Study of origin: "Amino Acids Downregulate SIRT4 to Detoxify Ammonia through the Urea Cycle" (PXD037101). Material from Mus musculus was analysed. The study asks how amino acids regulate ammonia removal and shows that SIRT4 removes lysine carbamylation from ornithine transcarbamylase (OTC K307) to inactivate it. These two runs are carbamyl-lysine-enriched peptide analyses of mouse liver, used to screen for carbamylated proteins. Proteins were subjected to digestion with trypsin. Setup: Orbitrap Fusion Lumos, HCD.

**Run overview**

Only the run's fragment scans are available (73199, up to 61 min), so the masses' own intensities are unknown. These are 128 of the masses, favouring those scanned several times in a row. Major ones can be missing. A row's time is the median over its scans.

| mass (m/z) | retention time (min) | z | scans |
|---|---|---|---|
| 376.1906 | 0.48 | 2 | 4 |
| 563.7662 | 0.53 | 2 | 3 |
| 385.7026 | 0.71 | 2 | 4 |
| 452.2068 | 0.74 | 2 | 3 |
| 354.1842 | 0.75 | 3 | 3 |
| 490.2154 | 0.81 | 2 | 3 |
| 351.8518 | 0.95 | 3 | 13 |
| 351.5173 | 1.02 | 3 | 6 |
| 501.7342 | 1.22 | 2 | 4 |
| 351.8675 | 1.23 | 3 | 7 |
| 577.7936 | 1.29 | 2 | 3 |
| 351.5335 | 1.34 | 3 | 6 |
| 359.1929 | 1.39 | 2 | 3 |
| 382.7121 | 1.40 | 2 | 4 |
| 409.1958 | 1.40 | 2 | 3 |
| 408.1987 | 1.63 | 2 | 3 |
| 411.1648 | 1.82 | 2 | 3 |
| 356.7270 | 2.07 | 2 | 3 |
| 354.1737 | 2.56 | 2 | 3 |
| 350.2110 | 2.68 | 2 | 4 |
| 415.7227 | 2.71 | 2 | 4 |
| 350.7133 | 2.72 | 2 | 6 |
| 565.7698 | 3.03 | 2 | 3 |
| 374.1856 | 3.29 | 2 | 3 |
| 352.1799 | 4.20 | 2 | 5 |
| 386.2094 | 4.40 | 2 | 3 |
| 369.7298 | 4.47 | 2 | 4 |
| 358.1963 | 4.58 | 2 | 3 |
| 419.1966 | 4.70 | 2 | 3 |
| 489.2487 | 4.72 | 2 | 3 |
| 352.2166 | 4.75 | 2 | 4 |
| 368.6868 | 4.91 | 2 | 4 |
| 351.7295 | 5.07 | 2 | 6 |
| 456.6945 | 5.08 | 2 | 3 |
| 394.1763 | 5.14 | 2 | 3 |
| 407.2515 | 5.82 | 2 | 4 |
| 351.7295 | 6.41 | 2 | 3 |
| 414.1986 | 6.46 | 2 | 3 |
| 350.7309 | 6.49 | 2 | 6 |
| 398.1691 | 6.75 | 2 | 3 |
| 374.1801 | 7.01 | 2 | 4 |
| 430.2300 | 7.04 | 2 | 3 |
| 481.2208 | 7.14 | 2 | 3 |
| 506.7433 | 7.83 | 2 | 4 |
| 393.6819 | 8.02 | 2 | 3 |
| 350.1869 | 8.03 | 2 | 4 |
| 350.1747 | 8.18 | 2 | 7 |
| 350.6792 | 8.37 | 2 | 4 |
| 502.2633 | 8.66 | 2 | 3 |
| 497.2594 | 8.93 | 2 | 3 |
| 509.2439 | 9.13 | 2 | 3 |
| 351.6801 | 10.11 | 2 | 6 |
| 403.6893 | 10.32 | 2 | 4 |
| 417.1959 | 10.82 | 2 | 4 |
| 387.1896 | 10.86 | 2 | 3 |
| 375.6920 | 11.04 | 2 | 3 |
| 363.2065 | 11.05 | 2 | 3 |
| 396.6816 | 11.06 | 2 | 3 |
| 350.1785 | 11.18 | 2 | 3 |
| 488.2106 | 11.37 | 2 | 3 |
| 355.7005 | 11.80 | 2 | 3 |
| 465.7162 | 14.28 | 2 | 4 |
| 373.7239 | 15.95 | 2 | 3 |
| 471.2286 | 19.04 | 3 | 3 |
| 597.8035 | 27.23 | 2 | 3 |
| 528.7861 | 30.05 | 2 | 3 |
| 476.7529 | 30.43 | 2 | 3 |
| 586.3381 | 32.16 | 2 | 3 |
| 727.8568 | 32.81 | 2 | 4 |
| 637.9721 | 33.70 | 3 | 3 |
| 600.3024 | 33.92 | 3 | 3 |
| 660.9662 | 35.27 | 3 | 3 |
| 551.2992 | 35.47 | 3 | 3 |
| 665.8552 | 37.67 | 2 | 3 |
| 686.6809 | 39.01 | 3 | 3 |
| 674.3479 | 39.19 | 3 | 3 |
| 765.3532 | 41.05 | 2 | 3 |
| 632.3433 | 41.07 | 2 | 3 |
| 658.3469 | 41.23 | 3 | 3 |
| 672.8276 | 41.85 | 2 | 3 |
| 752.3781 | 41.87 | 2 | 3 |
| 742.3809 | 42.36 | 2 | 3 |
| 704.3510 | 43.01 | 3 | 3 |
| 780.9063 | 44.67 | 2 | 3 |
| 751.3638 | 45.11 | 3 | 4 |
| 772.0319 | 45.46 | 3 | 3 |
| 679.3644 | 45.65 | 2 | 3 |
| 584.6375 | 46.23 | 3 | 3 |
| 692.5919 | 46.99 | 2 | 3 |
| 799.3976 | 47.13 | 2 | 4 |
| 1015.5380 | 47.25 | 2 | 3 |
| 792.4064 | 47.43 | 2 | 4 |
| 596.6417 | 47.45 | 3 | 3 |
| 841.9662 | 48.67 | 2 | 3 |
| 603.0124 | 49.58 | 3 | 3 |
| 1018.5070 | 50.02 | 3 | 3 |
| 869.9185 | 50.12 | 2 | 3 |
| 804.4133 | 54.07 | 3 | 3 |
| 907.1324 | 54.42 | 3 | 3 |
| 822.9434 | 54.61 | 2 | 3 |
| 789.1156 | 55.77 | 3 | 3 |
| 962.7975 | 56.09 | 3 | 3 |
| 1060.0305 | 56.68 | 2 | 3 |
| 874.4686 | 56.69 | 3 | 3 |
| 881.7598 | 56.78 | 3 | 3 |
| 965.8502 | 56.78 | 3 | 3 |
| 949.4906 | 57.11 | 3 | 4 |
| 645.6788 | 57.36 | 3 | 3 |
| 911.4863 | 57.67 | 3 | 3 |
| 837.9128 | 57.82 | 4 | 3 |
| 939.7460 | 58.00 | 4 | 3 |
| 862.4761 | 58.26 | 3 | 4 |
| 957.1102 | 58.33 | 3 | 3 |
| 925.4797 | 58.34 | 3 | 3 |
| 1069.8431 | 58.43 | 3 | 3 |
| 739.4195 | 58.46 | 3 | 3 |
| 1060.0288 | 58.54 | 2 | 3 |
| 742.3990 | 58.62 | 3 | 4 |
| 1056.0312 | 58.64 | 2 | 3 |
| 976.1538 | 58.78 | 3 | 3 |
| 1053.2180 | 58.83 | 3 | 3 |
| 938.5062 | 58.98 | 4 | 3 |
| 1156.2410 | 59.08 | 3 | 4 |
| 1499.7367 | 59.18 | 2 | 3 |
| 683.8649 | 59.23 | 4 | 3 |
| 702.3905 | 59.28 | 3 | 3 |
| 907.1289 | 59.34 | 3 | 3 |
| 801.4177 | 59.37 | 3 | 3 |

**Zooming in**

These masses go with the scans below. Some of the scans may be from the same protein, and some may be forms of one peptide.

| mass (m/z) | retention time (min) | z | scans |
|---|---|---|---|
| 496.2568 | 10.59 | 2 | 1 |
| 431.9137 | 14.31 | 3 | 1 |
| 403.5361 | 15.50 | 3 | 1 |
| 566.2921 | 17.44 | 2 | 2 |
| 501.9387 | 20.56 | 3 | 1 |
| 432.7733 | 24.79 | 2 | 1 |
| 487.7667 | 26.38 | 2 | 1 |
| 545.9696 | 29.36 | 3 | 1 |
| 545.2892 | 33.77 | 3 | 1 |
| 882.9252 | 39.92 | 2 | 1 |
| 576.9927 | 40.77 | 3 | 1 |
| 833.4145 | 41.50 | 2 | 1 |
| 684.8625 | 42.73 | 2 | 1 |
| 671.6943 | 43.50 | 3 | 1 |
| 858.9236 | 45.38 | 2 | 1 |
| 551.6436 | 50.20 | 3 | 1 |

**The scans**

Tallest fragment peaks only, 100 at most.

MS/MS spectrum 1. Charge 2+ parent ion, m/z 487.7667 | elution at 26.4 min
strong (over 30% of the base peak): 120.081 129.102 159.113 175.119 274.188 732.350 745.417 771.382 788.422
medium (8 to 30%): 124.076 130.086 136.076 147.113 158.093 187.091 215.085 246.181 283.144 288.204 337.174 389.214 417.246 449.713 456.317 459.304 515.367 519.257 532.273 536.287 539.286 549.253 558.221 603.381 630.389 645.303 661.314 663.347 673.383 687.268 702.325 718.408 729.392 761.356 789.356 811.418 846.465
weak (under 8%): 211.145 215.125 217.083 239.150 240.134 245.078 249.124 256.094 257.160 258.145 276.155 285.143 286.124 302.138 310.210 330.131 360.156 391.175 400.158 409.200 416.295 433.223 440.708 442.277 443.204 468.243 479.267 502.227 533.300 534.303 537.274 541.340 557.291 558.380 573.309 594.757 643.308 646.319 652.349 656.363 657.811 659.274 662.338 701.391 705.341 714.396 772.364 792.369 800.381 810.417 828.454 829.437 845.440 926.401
Suggested sequence: KTVNDELR
Confidence: 90%
Other possibilities: none close
From: Protein EFR3 homolog A (Efr3a, Q8BG67)
Peak annotations:
m/z 175.119: y1
m/z 288.204: y2
m/z 417.246: y3
m/z 532.273: y4
m/z 646.319: y5
m/z 158.093: y1-NH3

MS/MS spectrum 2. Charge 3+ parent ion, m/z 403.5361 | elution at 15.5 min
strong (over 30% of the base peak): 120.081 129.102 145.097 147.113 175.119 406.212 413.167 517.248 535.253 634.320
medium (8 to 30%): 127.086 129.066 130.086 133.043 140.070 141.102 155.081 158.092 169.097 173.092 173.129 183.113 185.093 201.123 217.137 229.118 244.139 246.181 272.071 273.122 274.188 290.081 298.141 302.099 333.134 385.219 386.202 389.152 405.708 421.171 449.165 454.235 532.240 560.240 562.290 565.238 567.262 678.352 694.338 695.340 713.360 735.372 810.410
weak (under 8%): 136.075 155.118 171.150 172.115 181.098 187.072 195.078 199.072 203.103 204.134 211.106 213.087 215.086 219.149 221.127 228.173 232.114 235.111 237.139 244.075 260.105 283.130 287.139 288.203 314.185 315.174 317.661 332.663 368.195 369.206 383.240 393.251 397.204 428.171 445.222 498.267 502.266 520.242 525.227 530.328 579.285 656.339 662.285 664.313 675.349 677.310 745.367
Suggested sequence: ETAPPGSADHVK
Confidence: 99%
Other possibilities: none close
From: Cingulin (Cgn, P59242)
Peak annotations:
m/z 147.113: y1
m/z 246.181: y2
m/z 383.240: y3
m/z 498.267: y4
m/z 656.339: y6
m/z 713.360: y7
m/z 810.410: y8
m/z 405.708: y8 2+
m/z 454.235: y9 2+
m/z 129.102: y1-H2O
m/z 130.086: y1-NH3
m/z 228.173: y2-H2O
m/z 695.340: y7-H2O
m/z 213.087: b2-H2O
m/z 535.253: b6-H2O
m/z 203.103: a2

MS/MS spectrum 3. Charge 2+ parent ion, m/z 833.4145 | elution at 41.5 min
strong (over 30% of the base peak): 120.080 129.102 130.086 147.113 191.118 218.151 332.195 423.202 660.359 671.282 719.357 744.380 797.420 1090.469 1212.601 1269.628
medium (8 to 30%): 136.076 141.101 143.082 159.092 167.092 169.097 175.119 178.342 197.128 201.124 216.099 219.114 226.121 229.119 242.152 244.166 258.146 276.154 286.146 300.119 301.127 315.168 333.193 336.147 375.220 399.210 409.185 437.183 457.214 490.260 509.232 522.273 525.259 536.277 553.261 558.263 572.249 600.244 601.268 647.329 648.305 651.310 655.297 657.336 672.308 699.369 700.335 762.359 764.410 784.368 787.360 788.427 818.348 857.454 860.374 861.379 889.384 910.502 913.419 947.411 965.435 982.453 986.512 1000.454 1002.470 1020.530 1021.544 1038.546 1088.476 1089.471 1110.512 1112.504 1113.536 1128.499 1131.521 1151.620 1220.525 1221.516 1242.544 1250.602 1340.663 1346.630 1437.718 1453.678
Suggested sequence: EVPAGPEELSWAAGPR
Confidence: 90%
Other possibilities: none close
From: ATP-binding cassette sub-family B member 6 (Abcb6, Q9DC29)
Peak annotations:
m/z 175.119: y1
m/z 744.380: y7
m/z 857.454: y8
m/z 986.512: y9
m/z 1212.601: y11
m/z 1269.628: y12
m/z 1340.663: y13
m/z 1437.718: y14
m/z 719.357: y14 2+
m/z 229.119: b2
m/z 201.124: a2
m/z 159.092: immonium W

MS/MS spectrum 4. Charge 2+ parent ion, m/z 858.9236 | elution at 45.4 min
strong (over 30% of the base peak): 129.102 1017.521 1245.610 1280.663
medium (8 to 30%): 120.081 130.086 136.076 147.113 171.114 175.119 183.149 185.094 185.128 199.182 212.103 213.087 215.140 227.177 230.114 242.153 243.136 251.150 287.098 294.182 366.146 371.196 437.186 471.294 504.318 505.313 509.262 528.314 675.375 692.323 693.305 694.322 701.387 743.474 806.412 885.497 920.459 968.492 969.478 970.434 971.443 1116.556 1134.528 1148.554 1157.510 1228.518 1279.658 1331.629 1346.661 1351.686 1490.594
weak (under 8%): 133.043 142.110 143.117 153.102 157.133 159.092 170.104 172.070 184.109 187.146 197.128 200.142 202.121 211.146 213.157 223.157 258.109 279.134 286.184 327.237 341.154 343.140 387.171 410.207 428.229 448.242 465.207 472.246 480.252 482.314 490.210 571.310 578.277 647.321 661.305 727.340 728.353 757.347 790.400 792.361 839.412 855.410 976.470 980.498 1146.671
Suggested sequence: LEQTPMPNMFGGGPLK
Confidence: 99%
Other possibilities: none close
From: N-fatty-acyl-amino acid synthase/hydrolase PM20D1 (Pm20d1, Q8C165)
Peak annotations:
m/z 147.113: y1
m/z 471.294: y5
m/z 528.314: y6
m/z 675.375: y7
m/z 806.412: y8
m/z 920.459: y9
m/z 1017.521: y10
m/z 509.262: y10 2+
m/z 1148.554: y11
m/z 1245.610: y12
m/z 1346.661: y13
m/z 243.136: b2
m/z 371.196: b3
m/z 472.246: b4
m/z 129.102: y1-H2O
m/z 130.086: y1-NH3
m/z 215.140: a2
m/z 172.070: int. GGG
m/z 212.103: int. GGP
m/z 490.210: int. PNMF
m/z 120.081: immonium F

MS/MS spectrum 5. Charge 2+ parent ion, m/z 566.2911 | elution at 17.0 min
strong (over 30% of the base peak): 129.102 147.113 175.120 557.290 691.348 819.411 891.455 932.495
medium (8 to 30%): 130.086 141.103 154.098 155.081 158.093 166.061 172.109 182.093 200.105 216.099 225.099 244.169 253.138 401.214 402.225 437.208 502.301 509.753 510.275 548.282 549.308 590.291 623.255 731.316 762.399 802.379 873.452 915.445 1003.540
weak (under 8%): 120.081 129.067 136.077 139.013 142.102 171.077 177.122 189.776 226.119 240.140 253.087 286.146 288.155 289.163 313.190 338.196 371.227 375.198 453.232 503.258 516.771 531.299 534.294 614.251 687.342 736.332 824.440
Suggested sequence: QALQTSQAER
Confidence: 99%
Other possibilities: none close
From: Cingulin (Cgn, P59242)
Peak annotations:
m/z 175.120: y1
m/z 375.198: y3
m/z 503.258: y4
m/z 590.291: y5
m/z 691.348: y6
m/z 819.411: y7
m/z 932.495: y8
m/z 1003.540: y9
m/z 200.105: b2
m/z 313.190: b3
m/z 158.093: y1-NH3
m/z 286.146: y2-H2O
m/z 802.379: y7-NH3
m/z 915.445: y8-NH3
m/z 182.093: b2-H2O
m/z 172.109: a2
m/z 557.290: prec-H2O 2+

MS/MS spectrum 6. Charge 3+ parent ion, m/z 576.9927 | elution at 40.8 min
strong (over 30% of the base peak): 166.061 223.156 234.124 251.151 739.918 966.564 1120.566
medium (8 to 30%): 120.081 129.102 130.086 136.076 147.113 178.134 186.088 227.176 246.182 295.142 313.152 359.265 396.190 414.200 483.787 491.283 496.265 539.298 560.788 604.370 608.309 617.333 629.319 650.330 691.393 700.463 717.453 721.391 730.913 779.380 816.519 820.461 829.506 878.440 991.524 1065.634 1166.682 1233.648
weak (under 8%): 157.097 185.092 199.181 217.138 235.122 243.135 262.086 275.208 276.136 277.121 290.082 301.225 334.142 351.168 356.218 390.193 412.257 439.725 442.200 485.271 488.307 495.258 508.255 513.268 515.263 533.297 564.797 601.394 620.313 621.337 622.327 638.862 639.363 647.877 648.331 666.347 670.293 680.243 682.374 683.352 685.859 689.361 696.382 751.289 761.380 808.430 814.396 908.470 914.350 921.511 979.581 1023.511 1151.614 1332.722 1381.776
Suggested sequence: IHPSQTVHEVLELVK
Confidence: 99%
Other possibilities: none close
From: N-fatty-acyl-amino acid synthase/hydrolase PM20D1 (Pm20d1, Q8C165)
Peak annotations:
m/z 147.113: y1
m/z 246.182: y2
m/z 359.265: y3
m/z 488.307: y4
m/z 601.394: y5
m/z 700.463: y6
m/z 829.506: y7
m/z 966.564: y8
m/z 483.787: y8 2+
m/z 1065.634: y9
m/z 1166.682: y10
m/z 647.877: y11 2+
m/z 1381.776: y12
m/z 691.393: y12 2+
m/z 739.918: y13 2+
m/z 539.298: y14 3+
m/z 251.151: b2
m/z 515.263: b9 2+
m/z 564.797: b10 2+
m/z 621.337: b11 2+
m/z 685.859: b12 2+
m/z 129.102: y1-H2O
m/z 130.086: y1-NH3
m/z 638.862: y11-H2O 2+
m/z 639.363: y11-NH3 2+
m/z 730.913: y13-H2O 2+
m/z 223.156: a2
m/z 295.142: int. PSQ-H2O
m/z 313.152: int. PSQ
m/z 356.218: int. LEL
m/z 414.200: int. PSQT
m/z 513.268: int. PSQTV
m/z 650.330: int. PSQTVH
Looks chimeric with: C[+57.0215]EFQDAYVLLSEKK/3 at m/z 577.29, with y2 275.208, b2 290.082, y4 491.283, y5 604.370, y6 717.453, y7 816.519, y8 979.581

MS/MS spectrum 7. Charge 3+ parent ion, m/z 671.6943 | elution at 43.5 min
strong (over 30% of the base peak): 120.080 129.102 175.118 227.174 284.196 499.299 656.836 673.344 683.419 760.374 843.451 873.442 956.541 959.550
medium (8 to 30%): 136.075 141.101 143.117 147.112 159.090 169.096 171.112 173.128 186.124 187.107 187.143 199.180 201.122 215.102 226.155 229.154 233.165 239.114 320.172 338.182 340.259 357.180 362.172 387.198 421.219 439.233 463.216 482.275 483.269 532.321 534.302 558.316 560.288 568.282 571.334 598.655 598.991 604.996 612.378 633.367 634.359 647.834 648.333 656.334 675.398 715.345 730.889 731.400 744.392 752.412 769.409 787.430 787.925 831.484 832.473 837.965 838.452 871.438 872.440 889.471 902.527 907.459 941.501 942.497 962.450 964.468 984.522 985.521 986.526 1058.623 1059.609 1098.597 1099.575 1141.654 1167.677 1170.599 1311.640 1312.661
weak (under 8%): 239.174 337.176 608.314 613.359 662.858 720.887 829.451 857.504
Suggested sequence: SLHTLFGDK[+58.0055]LC[+57.0215]AIPNLR
Confidence: 75%
Other possibilities: none close
From: Albumin (Alb, P07724), if the peptide is right
Peak annotations:
m/z 175.118: y1
m/z 499.299: y4
m/z 612.378: y5
m/z 683.419: y6
m/z 843.451: y7
m/z 956.541: y8
m/z 787.925: y13 2+
m/z 838.452: y14 2+
m/z 201.122: b2
m/z 338.182: b3
m/z 439.233: b4
m/z 871.438: b8
m/z 1170.599: b10
m/z 482.275: y4-NH3
m/z 829.451: y14-H2O 2+
m/z 320.172: b3-H2O
m/z 421.219: b4-H2O
m/z 534.302: b5-H2O
m/z 1312.661: b11-H2O
m/z 173.128: a2
m/z 120.080: immonium F

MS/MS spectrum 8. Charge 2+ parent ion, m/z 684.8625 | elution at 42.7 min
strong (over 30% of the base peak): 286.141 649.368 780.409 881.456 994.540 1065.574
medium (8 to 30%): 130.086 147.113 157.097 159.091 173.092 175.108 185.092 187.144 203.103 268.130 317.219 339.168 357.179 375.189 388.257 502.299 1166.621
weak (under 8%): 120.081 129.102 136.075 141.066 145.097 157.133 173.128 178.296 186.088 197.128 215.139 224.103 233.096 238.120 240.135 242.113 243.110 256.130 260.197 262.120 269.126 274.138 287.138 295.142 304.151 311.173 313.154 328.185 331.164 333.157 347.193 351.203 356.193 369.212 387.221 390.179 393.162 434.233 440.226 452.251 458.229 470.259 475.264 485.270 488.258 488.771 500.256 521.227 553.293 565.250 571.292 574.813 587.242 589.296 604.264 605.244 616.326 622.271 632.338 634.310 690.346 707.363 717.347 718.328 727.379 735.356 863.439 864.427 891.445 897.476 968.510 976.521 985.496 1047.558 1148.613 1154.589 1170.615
Suggested sequence: TTTALTMFNAGIK
Confidence: 99%
Other possibilities: none close
From: N-fatty-acyl-amino acid synthase/hydrolase PM20D1 (Pm20d1, Q8C165)
Peak annotations:
m/z 147.113: y1
m/z 260.197: y2
m/z 317.219: y3
m/z 388.257: y4
m/z 502.299: y5
m/z 649.368: y6
m/z 780.409: y7
m/z 881.456: y8
m/z 994.540: y9
m/z 1065.574: y10
m/z 1166.621: y11
m/z 203.103: b2
m/z 304.151: b3
m/z 375.189: b4
m/z 129.102: y1-H2O
m/z 130.086: y1-NH3
m/z 485.270: y5-NH3
m/z 632.338: y6-NH3
m/z 863.439: y8-H2O
m/z 864.427: y8-NH3
m/z 976.521: y9-H2O
m/z 488.771: y9-H2O 2+
m/z 1047.558: y10-H2O
m/z 1148.613: y11-H2O
m/z 574.813: y11-H2O 2+
m/z 185.092: b2-H2O
m/z 286.141: b3-H2O
m/z 357.179: b4-H2O
m/z 470.259: b5-H2O
m/z 175.108: a2
m/z 347.193: a4
m/z 145.097: int. TA-CO
m/z 173.092: int. TA
m/z 186.088: int. NA
m/z 187.144: int. LT-CO
m/z 197.128: int. LT-H2O
m/z 215.139: int. LT
m/z 233.096: int. TM
m/z 243.110: int. NAG
m/z 256.130: int. TTA-H2O
m/z 262.120: int. FN
m/z 274.138: int. TTA
m/z 333.157: int. FNA
m/z 356.193: int. NAGI
m/z 390.179: int. FNAG
m/z 393.162: int. MFN
m/z 120.081: immonium F

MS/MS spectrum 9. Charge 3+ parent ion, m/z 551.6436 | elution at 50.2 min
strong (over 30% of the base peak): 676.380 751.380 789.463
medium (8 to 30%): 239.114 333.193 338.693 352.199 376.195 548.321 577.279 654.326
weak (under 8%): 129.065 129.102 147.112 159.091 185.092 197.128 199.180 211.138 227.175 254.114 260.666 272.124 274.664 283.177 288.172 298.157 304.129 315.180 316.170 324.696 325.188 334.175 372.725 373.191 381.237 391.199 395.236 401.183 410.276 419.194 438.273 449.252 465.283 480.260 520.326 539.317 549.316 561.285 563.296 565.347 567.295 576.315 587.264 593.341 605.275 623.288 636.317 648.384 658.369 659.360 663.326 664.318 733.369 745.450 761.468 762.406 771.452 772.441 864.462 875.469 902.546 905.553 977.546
Suggested sequence: THLPVQLLPSSFWK
Confidence: 99%
Other possibilities: none close
From: Sulfotransferase 1 family member D1 (Sult1d1, Q3UZZ6)
Peak annotations:
m/z 147.112: y1
m/z 333.193: y2
m/z 480.260: y3
m/z 567.295: y4
m/z 654.326: y5
m/z 751.380: y6
m/z 376.195: y6 2+
m/z 864.462: y7
m/z 977.546: y8
m/z 239.114: b2
m/z 352.199: b3
m/z 449.252: b4
m/z 548.321: b5
m/z 274.664: b5 2+
m/z 676.380: b6
m/z 338.693: b6 2+
m/z 789.463: b7
m/z 395.236: b7 2+
m/z 902.546: b8
m/z 129.102: y1-H2O
m/z 315.180: y2-H2O
m/z 316.170: y2-NH3
m/z 636.317: y5-H2O
m/z 733.369: y6-H2O
m/z 658.369: b6-H2O
m/z 771.452: b7-H2O
m/z 772.441: b7-NH3
m/z 520.326: a5
m/z 648.384: a6
m/z 761.468: a7
m/z 185.092: int. PS
m/z 197.128: int. PV
m/z 199.180: int. LL-CO
m/z 227.175: int. LL
m/z 254.114: int. PSS-H2O
m/z 272.124: int. PSS
m/z 325.188: int. PVQ
m/z 419.194: int. PSSF
m/z 438.273: int. LPVQ
m/z 605.275: int. PSSFW
m/z 159.091: immonium W

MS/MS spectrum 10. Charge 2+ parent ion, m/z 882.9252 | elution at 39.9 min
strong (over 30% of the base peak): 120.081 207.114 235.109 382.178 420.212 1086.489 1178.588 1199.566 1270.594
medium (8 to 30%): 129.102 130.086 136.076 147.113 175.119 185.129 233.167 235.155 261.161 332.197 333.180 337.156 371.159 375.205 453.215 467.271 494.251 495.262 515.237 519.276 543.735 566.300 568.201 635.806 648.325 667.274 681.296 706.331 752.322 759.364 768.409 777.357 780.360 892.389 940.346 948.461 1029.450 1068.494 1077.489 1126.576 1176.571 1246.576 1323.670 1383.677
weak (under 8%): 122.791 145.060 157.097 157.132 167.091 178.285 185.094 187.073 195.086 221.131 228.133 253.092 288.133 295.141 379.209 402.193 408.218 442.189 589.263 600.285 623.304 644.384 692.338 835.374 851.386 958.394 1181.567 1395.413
Suggested sequence: SFFIALGHDEEVSGEK
Confidence: 99%
Other possibilities: none close
From: N-fatty-acyl-amino acid synthase/hydrolase PM20D1 (Pm20d1, Q8C165)
Peak annotations:
m/z 147.113: y1
m/z 333.180: y3
m/z 420.212: y4
m/z 519.276: y5
m/z 648.325: y6
m/z 777.357: y7
m/z 892.389: y8
m/z 1029.450: y9
m/z 515.237: y9 2+
m/z 1086.489: y10
m/z 543.735: y10 2+
m/z 1199.566: y11
m/z 600.285: y11 2+
m/z 1270.594: y12
m/z 635.806: y12 2+
m/z 1383.677: y13
m/z 692.338: y13 2+
m/z 235.109: b2
m/z 382.178: b3
m/z 495.262: b4
m/z 566.300: b5
m/z 1246.576: b11
m/z 129.102: y1-H2O
m/z 130.086: y1-NH3
m/z 402.193: y4-H2O
m/z 759.364: y7-H2O
m/z 1181.567: y11-H2O
m/z 207.114: a2
m/z 467.271: a4
m/z 145.060: int. SG
m/z 185.129: int. IA
m/z 187.073: int. GE
m/z 233.167: int. FI-CO
m/z 253.092: int. HD
m/z 261.161: int. FI
m/z 332.197: int. FIA
m/z 379.209: int. ALGH
m/z 120.081: immonium F

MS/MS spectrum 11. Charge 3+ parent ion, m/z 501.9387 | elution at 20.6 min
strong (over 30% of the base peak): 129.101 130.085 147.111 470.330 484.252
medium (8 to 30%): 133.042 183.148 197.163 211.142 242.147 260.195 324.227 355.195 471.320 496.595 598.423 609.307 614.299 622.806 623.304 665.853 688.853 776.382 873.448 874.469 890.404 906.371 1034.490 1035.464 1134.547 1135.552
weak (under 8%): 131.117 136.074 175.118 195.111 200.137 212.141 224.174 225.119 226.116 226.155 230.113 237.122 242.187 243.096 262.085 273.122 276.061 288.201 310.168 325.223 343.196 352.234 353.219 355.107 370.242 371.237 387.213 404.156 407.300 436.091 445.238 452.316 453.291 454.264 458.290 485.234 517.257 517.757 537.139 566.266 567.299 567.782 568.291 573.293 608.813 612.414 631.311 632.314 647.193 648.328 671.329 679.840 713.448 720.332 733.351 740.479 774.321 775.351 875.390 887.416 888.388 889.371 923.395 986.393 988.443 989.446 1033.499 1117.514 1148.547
Suggested sequence: KLQTC[+57.0215]C[+57.0215]DKPLLK
Confidence: 99%
Other possibilities: none close
From: Albumin (Alb, P07724)
Peak annotations:
m/z 147.111: y1
m/z 260.195: y2
m/z 470.330: y4
m/z 598.423: y5
m/z 713.448: y6
m/z 1033.499: y8
m/z 517.257: y8 2+
m/z 1134.547: y9
m/z 567.782: y9 2+
m/z 242.187: b2
m/z 370.242: b3
m/z 631.311: b5
m/z 906.371: b7
m/z 566.266: b9 2+
m/z 622.806: b10 2+
m/z 129.101: y1-H2O
m/z 130.085: y1-NH3
m/z 452.316: y4-H2O
m/z 1117.514: y9-NH3
m/z 623.304: y10-NH3 2+
m/z 679.840: y11-NH3 2+
m/z 224.174: b2-H2O
m/z 352.234: b3-H2O
m/z 353.219: b3-NH3
m/z 454.264: b4-NH3
m/z 614.299: b5-NH3
m/z 774.321: b6-NH3
m/z 324.227: int. PLL
m/z 343.196: int. LQT
m/z 404.156: int. C[+57.0215]DK
m/z 436.091: int. C[+57.0215]C[+57.0215]D
m/z 537.139: int. TC[+57.0215]C[+57.0215]D
m/z 133.042: immonium C(cam)
m/z 517.757: y8 2+ isotope

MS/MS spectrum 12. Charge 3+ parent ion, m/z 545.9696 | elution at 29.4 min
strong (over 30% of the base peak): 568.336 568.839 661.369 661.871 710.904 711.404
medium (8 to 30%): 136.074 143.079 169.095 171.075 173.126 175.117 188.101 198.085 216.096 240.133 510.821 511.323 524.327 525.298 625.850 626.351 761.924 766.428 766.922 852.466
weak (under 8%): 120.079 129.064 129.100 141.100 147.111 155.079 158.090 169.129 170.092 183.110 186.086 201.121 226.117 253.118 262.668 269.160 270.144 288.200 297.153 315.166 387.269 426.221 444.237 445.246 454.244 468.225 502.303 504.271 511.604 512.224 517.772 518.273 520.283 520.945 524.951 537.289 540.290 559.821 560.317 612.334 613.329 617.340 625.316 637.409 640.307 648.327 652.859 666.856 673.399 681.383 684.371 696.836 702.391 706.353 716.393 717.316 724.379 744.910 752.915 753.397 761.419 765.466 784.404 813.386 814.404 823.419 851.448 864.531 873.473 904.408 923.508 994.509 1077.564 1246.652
Suggested sequence: NTVADDRVQLHVLR
Confidence: 99%
Other possibilities: none close
From: N-fatty-acyl-amino acid synthase/hydrolase PM20D1 (Pm20d1, Q8C165)
Peak annotations:
m/z 175.117: y1
m/z 288.200: y2
m/z 387.269: y3
m/z 524.327: y4
m/z 262.668: y4 2+
m/z 637.409: y5
m/z 765.466: y6
m/z 864.531: y7
m/z 510.821: y8 2+
m/z 568.336: y9 2+
m/z 625.850: y10 2+
m/z 661.369: y11 2+
m/z 710.904: y12 2+
m/z 761.419: y13 2+
m/z 216.096: b2
m/z 315.166: b3
m/z 625.316: b11 2+
m/z 158.090: y1-NH3
m/z 502.303: y8-NH3 2+
m/z 559.821: y9-NH3 2+
m/z 617.340: y10-NH3 2+
m/z 652.859: y11-NH3 2+
m/z 702.391: y12-NH3 2+
m/z 752.915: y13-NH3 2+
m/z 198.085: b2-H2O
m/z 297.153: b3-H2O
m/z 188.101: a2
m/z 540.290: prec-NH3 3+
m/z 511.323: y8 2+ isotope
m/z 568.839: y9 2+ isotope
m/z 626.351: y10 2+ isotope
m/z 661.871: y11 2+ isotope
m/z 761.924: y13 2+ isotope

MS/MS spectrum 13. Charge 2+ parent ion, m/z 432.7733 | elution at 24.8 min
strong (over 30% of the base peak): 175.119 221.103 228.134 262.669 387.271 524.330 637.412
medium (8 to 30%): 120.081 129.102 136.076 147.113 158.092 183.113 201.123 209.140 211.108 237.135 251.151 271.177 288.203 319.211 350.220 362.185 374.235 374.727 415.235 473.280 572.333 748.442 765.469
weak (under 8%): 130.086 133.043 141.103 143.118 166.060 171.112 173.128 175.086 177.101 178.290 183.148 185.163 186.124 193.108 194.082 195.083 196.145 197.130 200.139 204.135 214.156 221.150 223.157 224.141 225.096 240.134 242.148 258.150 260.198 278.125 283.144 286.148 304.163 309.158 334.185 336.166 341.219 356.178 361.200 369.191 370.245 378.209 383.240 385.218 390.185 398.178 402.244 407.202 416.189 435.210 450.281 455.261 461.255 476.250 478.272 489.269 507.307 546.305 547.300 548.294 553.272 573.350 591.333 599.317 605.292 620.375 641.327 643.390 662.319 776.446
Against scan 12, this peptide measures about 771.35 Da lighter. Shared peaks include scan 12's y1, y2, y3, y4, y4 2+, y5 and y6.
Suggested sequence: VQLHVLR
Confidence: 99%
Other possibilities: none close
From: N-fatty-acyl-amino acid synthase/hydrolase PM20D1 (Pm20d1, Q8C165)
Peak annotations:
m/z 175.119: y1
m/z 288.203: y2
m/z 387.271: y3
m/z 524.330: y4
m/z 262.669: y4 2+
m/z 637.412: y5
m/z 319.211: y5 2+
m/z 765.469: y6
m/z 383.240: y6 2+
m/z 228.134: b2
m/z 341.219: b3
m/z 158.092: y1-NH3
m/z 271.177: y2-NH3
m/z 370.245: y3-NH3
m/z 507.307: y4-NH3
m/z 748.442: y6-NH3
m/z 374.727: y6-NH3 2+
m/z 211.108: b2-NH3
m/z 461.255: b4-NH3
m/z 200.139: a2
m/z 209.140: int. HV-CO
m/z 214.156: int. QL-CO
m/z 223.157: int. LH-CO
m/z 237.135: int. HV
m/z 242.148: int. QL
m/z 251.151: int. LH
m/z 350.220: int. LHV

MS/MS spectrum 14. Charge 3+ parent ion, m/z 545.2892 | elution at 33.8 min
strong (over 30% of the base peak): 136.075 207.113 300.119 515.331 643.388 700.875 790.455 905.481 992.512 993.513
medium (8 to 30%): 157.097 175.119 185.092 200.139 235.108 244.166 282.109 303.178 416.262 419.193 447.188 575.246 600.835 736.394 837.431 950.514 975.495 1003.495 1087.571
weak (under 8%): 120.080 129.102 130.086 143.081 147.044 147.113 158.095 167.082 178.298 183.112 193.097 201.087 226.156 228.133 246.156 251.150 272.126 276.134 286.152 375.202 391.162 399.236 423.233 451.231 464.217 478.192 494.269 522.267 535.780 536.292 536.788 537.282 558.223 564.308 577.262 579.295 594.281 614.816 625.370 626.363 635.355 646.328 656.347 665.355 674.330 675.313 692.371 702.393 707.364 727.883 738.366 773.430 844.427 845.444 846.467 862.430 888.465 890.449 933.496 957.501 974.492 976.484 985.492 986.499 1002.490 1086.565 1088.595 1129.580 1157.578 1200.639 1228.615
Suggested sequence: no peptide assigned

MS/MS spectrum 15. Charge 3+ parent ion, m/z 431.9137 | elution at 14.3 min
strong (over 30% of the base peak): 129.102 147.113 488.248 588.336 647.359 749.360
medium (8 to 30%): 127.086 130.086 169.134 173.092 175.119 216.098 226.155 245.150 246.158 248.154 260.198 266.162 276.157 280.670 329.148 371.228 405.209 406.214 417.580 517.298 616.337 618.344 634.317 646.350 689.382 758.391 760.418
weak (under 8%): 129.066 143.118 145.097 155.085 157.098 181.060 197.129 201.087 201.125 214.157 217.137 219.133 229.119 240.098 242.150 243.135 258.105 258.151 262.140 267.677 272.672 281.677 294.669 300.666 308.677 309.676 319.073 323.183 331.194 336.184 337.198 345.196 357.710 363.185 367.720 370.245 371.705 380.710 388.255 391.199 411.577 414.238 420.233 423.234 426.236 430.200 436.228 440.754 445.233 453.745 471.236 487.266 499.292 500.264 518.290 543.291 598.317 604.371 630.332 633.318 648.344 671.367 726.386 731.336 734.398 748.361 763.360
Suggested sequence: HKPK[+43.0058]ATAEQLK
Confidence: 90%
Other possibilities: none close
From: Albumin (Alb, P07724)
Peak annotations:
m/z 147.113: y1
m/z 260.198: y2
m/z 388.255: y3
m/z 517.298: y4
m/z 588.336: y5
m/z 294.669: y5 2+
m/z 689.382: y6
m/z 345.196: y6 2+
m/z 760.418: y7
m/z 380.710: y7 2+
m/z 266.162: b2
m/z 453.745: b8 2+
m/z 129.102: y1-H2O
m/z 130.086: y1-NH3
m/z 370.245: y3-H2O
m/z 371.228: y3-NH3
m/z 499.292: y4-H2O
m/z 500.264: y4-NH3
m/z 671.367: y6-H2O
m/z 336.184: y6-H2O 2+
m/z 371.705: y7-H2O 2+
m/z 248.154: b2-H2O
m/z 445.233: b8-NH3 2+
m/z 426.236: prec-NH3 3+
m/z 329.148: int. AEQ

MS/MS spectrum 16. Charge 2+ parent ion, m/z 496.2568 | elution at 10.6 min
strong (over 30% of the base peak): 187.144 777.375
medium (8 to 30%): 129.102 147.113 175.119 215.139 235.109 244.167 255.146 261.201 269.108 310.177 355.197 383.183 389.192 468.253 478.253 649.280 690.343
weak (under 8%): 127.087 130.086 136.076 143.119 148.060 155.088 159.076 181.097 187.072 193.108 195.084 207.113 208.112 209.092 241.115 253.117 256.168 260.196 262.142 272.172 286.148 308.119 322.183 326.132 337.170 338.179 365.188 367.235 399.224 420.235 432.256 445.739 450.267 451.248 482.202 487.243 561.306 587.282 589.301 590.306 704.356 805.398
Suggested sequence: TISEEERK
Confidence: 50%
Other possibilities: TLSEEERK, 50%
From: Myosin light chain kinase, smooth muscle (Mylk, Q6PDN3) (or a close relative)
Peak annotations (first sequence):
m/z 147.113: y1
m/z 432.256: y3
m/z 561.306: y4
m/z 690.343: y5
m/z 777.375: y6
m/z 389.192: y6 2+
m/z 445.739: y7 2+
m/z 215.139: b2
m/z 129.102: y1-H2O
m/z 130.086: y1-NH3
m/z 187.144: a2
m/z 487.243: prec-H2O 2+

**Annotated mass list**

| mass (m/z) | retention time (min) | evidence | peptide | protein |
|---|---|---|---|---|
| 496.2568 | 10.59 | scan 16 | TISEEERK (I or L uncertain) | Mylk (or a close relative) |
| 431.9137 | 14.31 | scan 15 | HKPK[+43.0058]ATAEQLK | Alb |
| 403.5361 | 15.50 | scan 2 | ETAPPGSADHVK | Cgn |
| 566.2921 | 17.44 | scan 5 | QALQTSQAER | Cgn |
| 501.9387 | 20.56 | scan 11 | KLQTC[+57.0215]C[+57.0215]DKPLLK | Alb |
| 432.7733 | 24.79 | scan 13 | VQLHVLR | Pm20d1 |
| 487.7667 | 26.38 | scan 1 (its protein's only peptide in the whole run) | KTVNDELR | Efr3a (rests on one peptide) |
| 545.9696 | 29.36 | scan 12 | NTVADDRVQLHVLR | Pm20d1 |
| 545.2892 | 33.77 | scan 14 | unassigned | - |
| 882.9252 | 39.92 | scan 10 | SFFIALGHDEEVSGEK | Pm20d1 |
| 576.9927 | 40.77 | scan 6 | IHPSQTVHEVLELVK | Pm20d1 |
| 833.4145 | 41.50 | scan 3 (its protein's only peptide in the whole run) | EVPAGPEELSWAAGPR | Abcb6 (rests on one peptide) |
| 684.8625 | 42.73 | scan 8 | TTTALTMFNAGIK | Pm20d1 |
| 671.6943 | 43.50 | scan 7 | SLHTLFGDK[+58.0055]LC[+57.0215]AIPNLR (uncertain) | Alb, if the peptide is right |
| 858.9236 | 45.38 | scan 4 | LEQTPMPNMFGGGPLK | Pm20d1 |
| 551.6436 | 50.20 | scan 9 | THLPVQLLPSSFWK | Sult1d1 |

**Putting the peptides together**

- Scans 2 and 5: 2 peptides of Cingulin (Cgn, P59242). These scans cover residues 292-303 and 908-917 of its 1191 residues.
- Scans 4, 6, 8, 10, 12 and 13: 6 peptides of N-fatty-acyl-amino acid synthase/hydrolase PM20D1 (Pm20d1, Q8C165). These scans cover residues 182-197, 278-293, 337-349 and 365-393 of its 503 residues.
- Scans 11 and 15: 2 peptides of Albumin (Alb, P07724). These scans cover residues 298-309 and 559-569 of its 608 residues. Scan 7 may belong here too.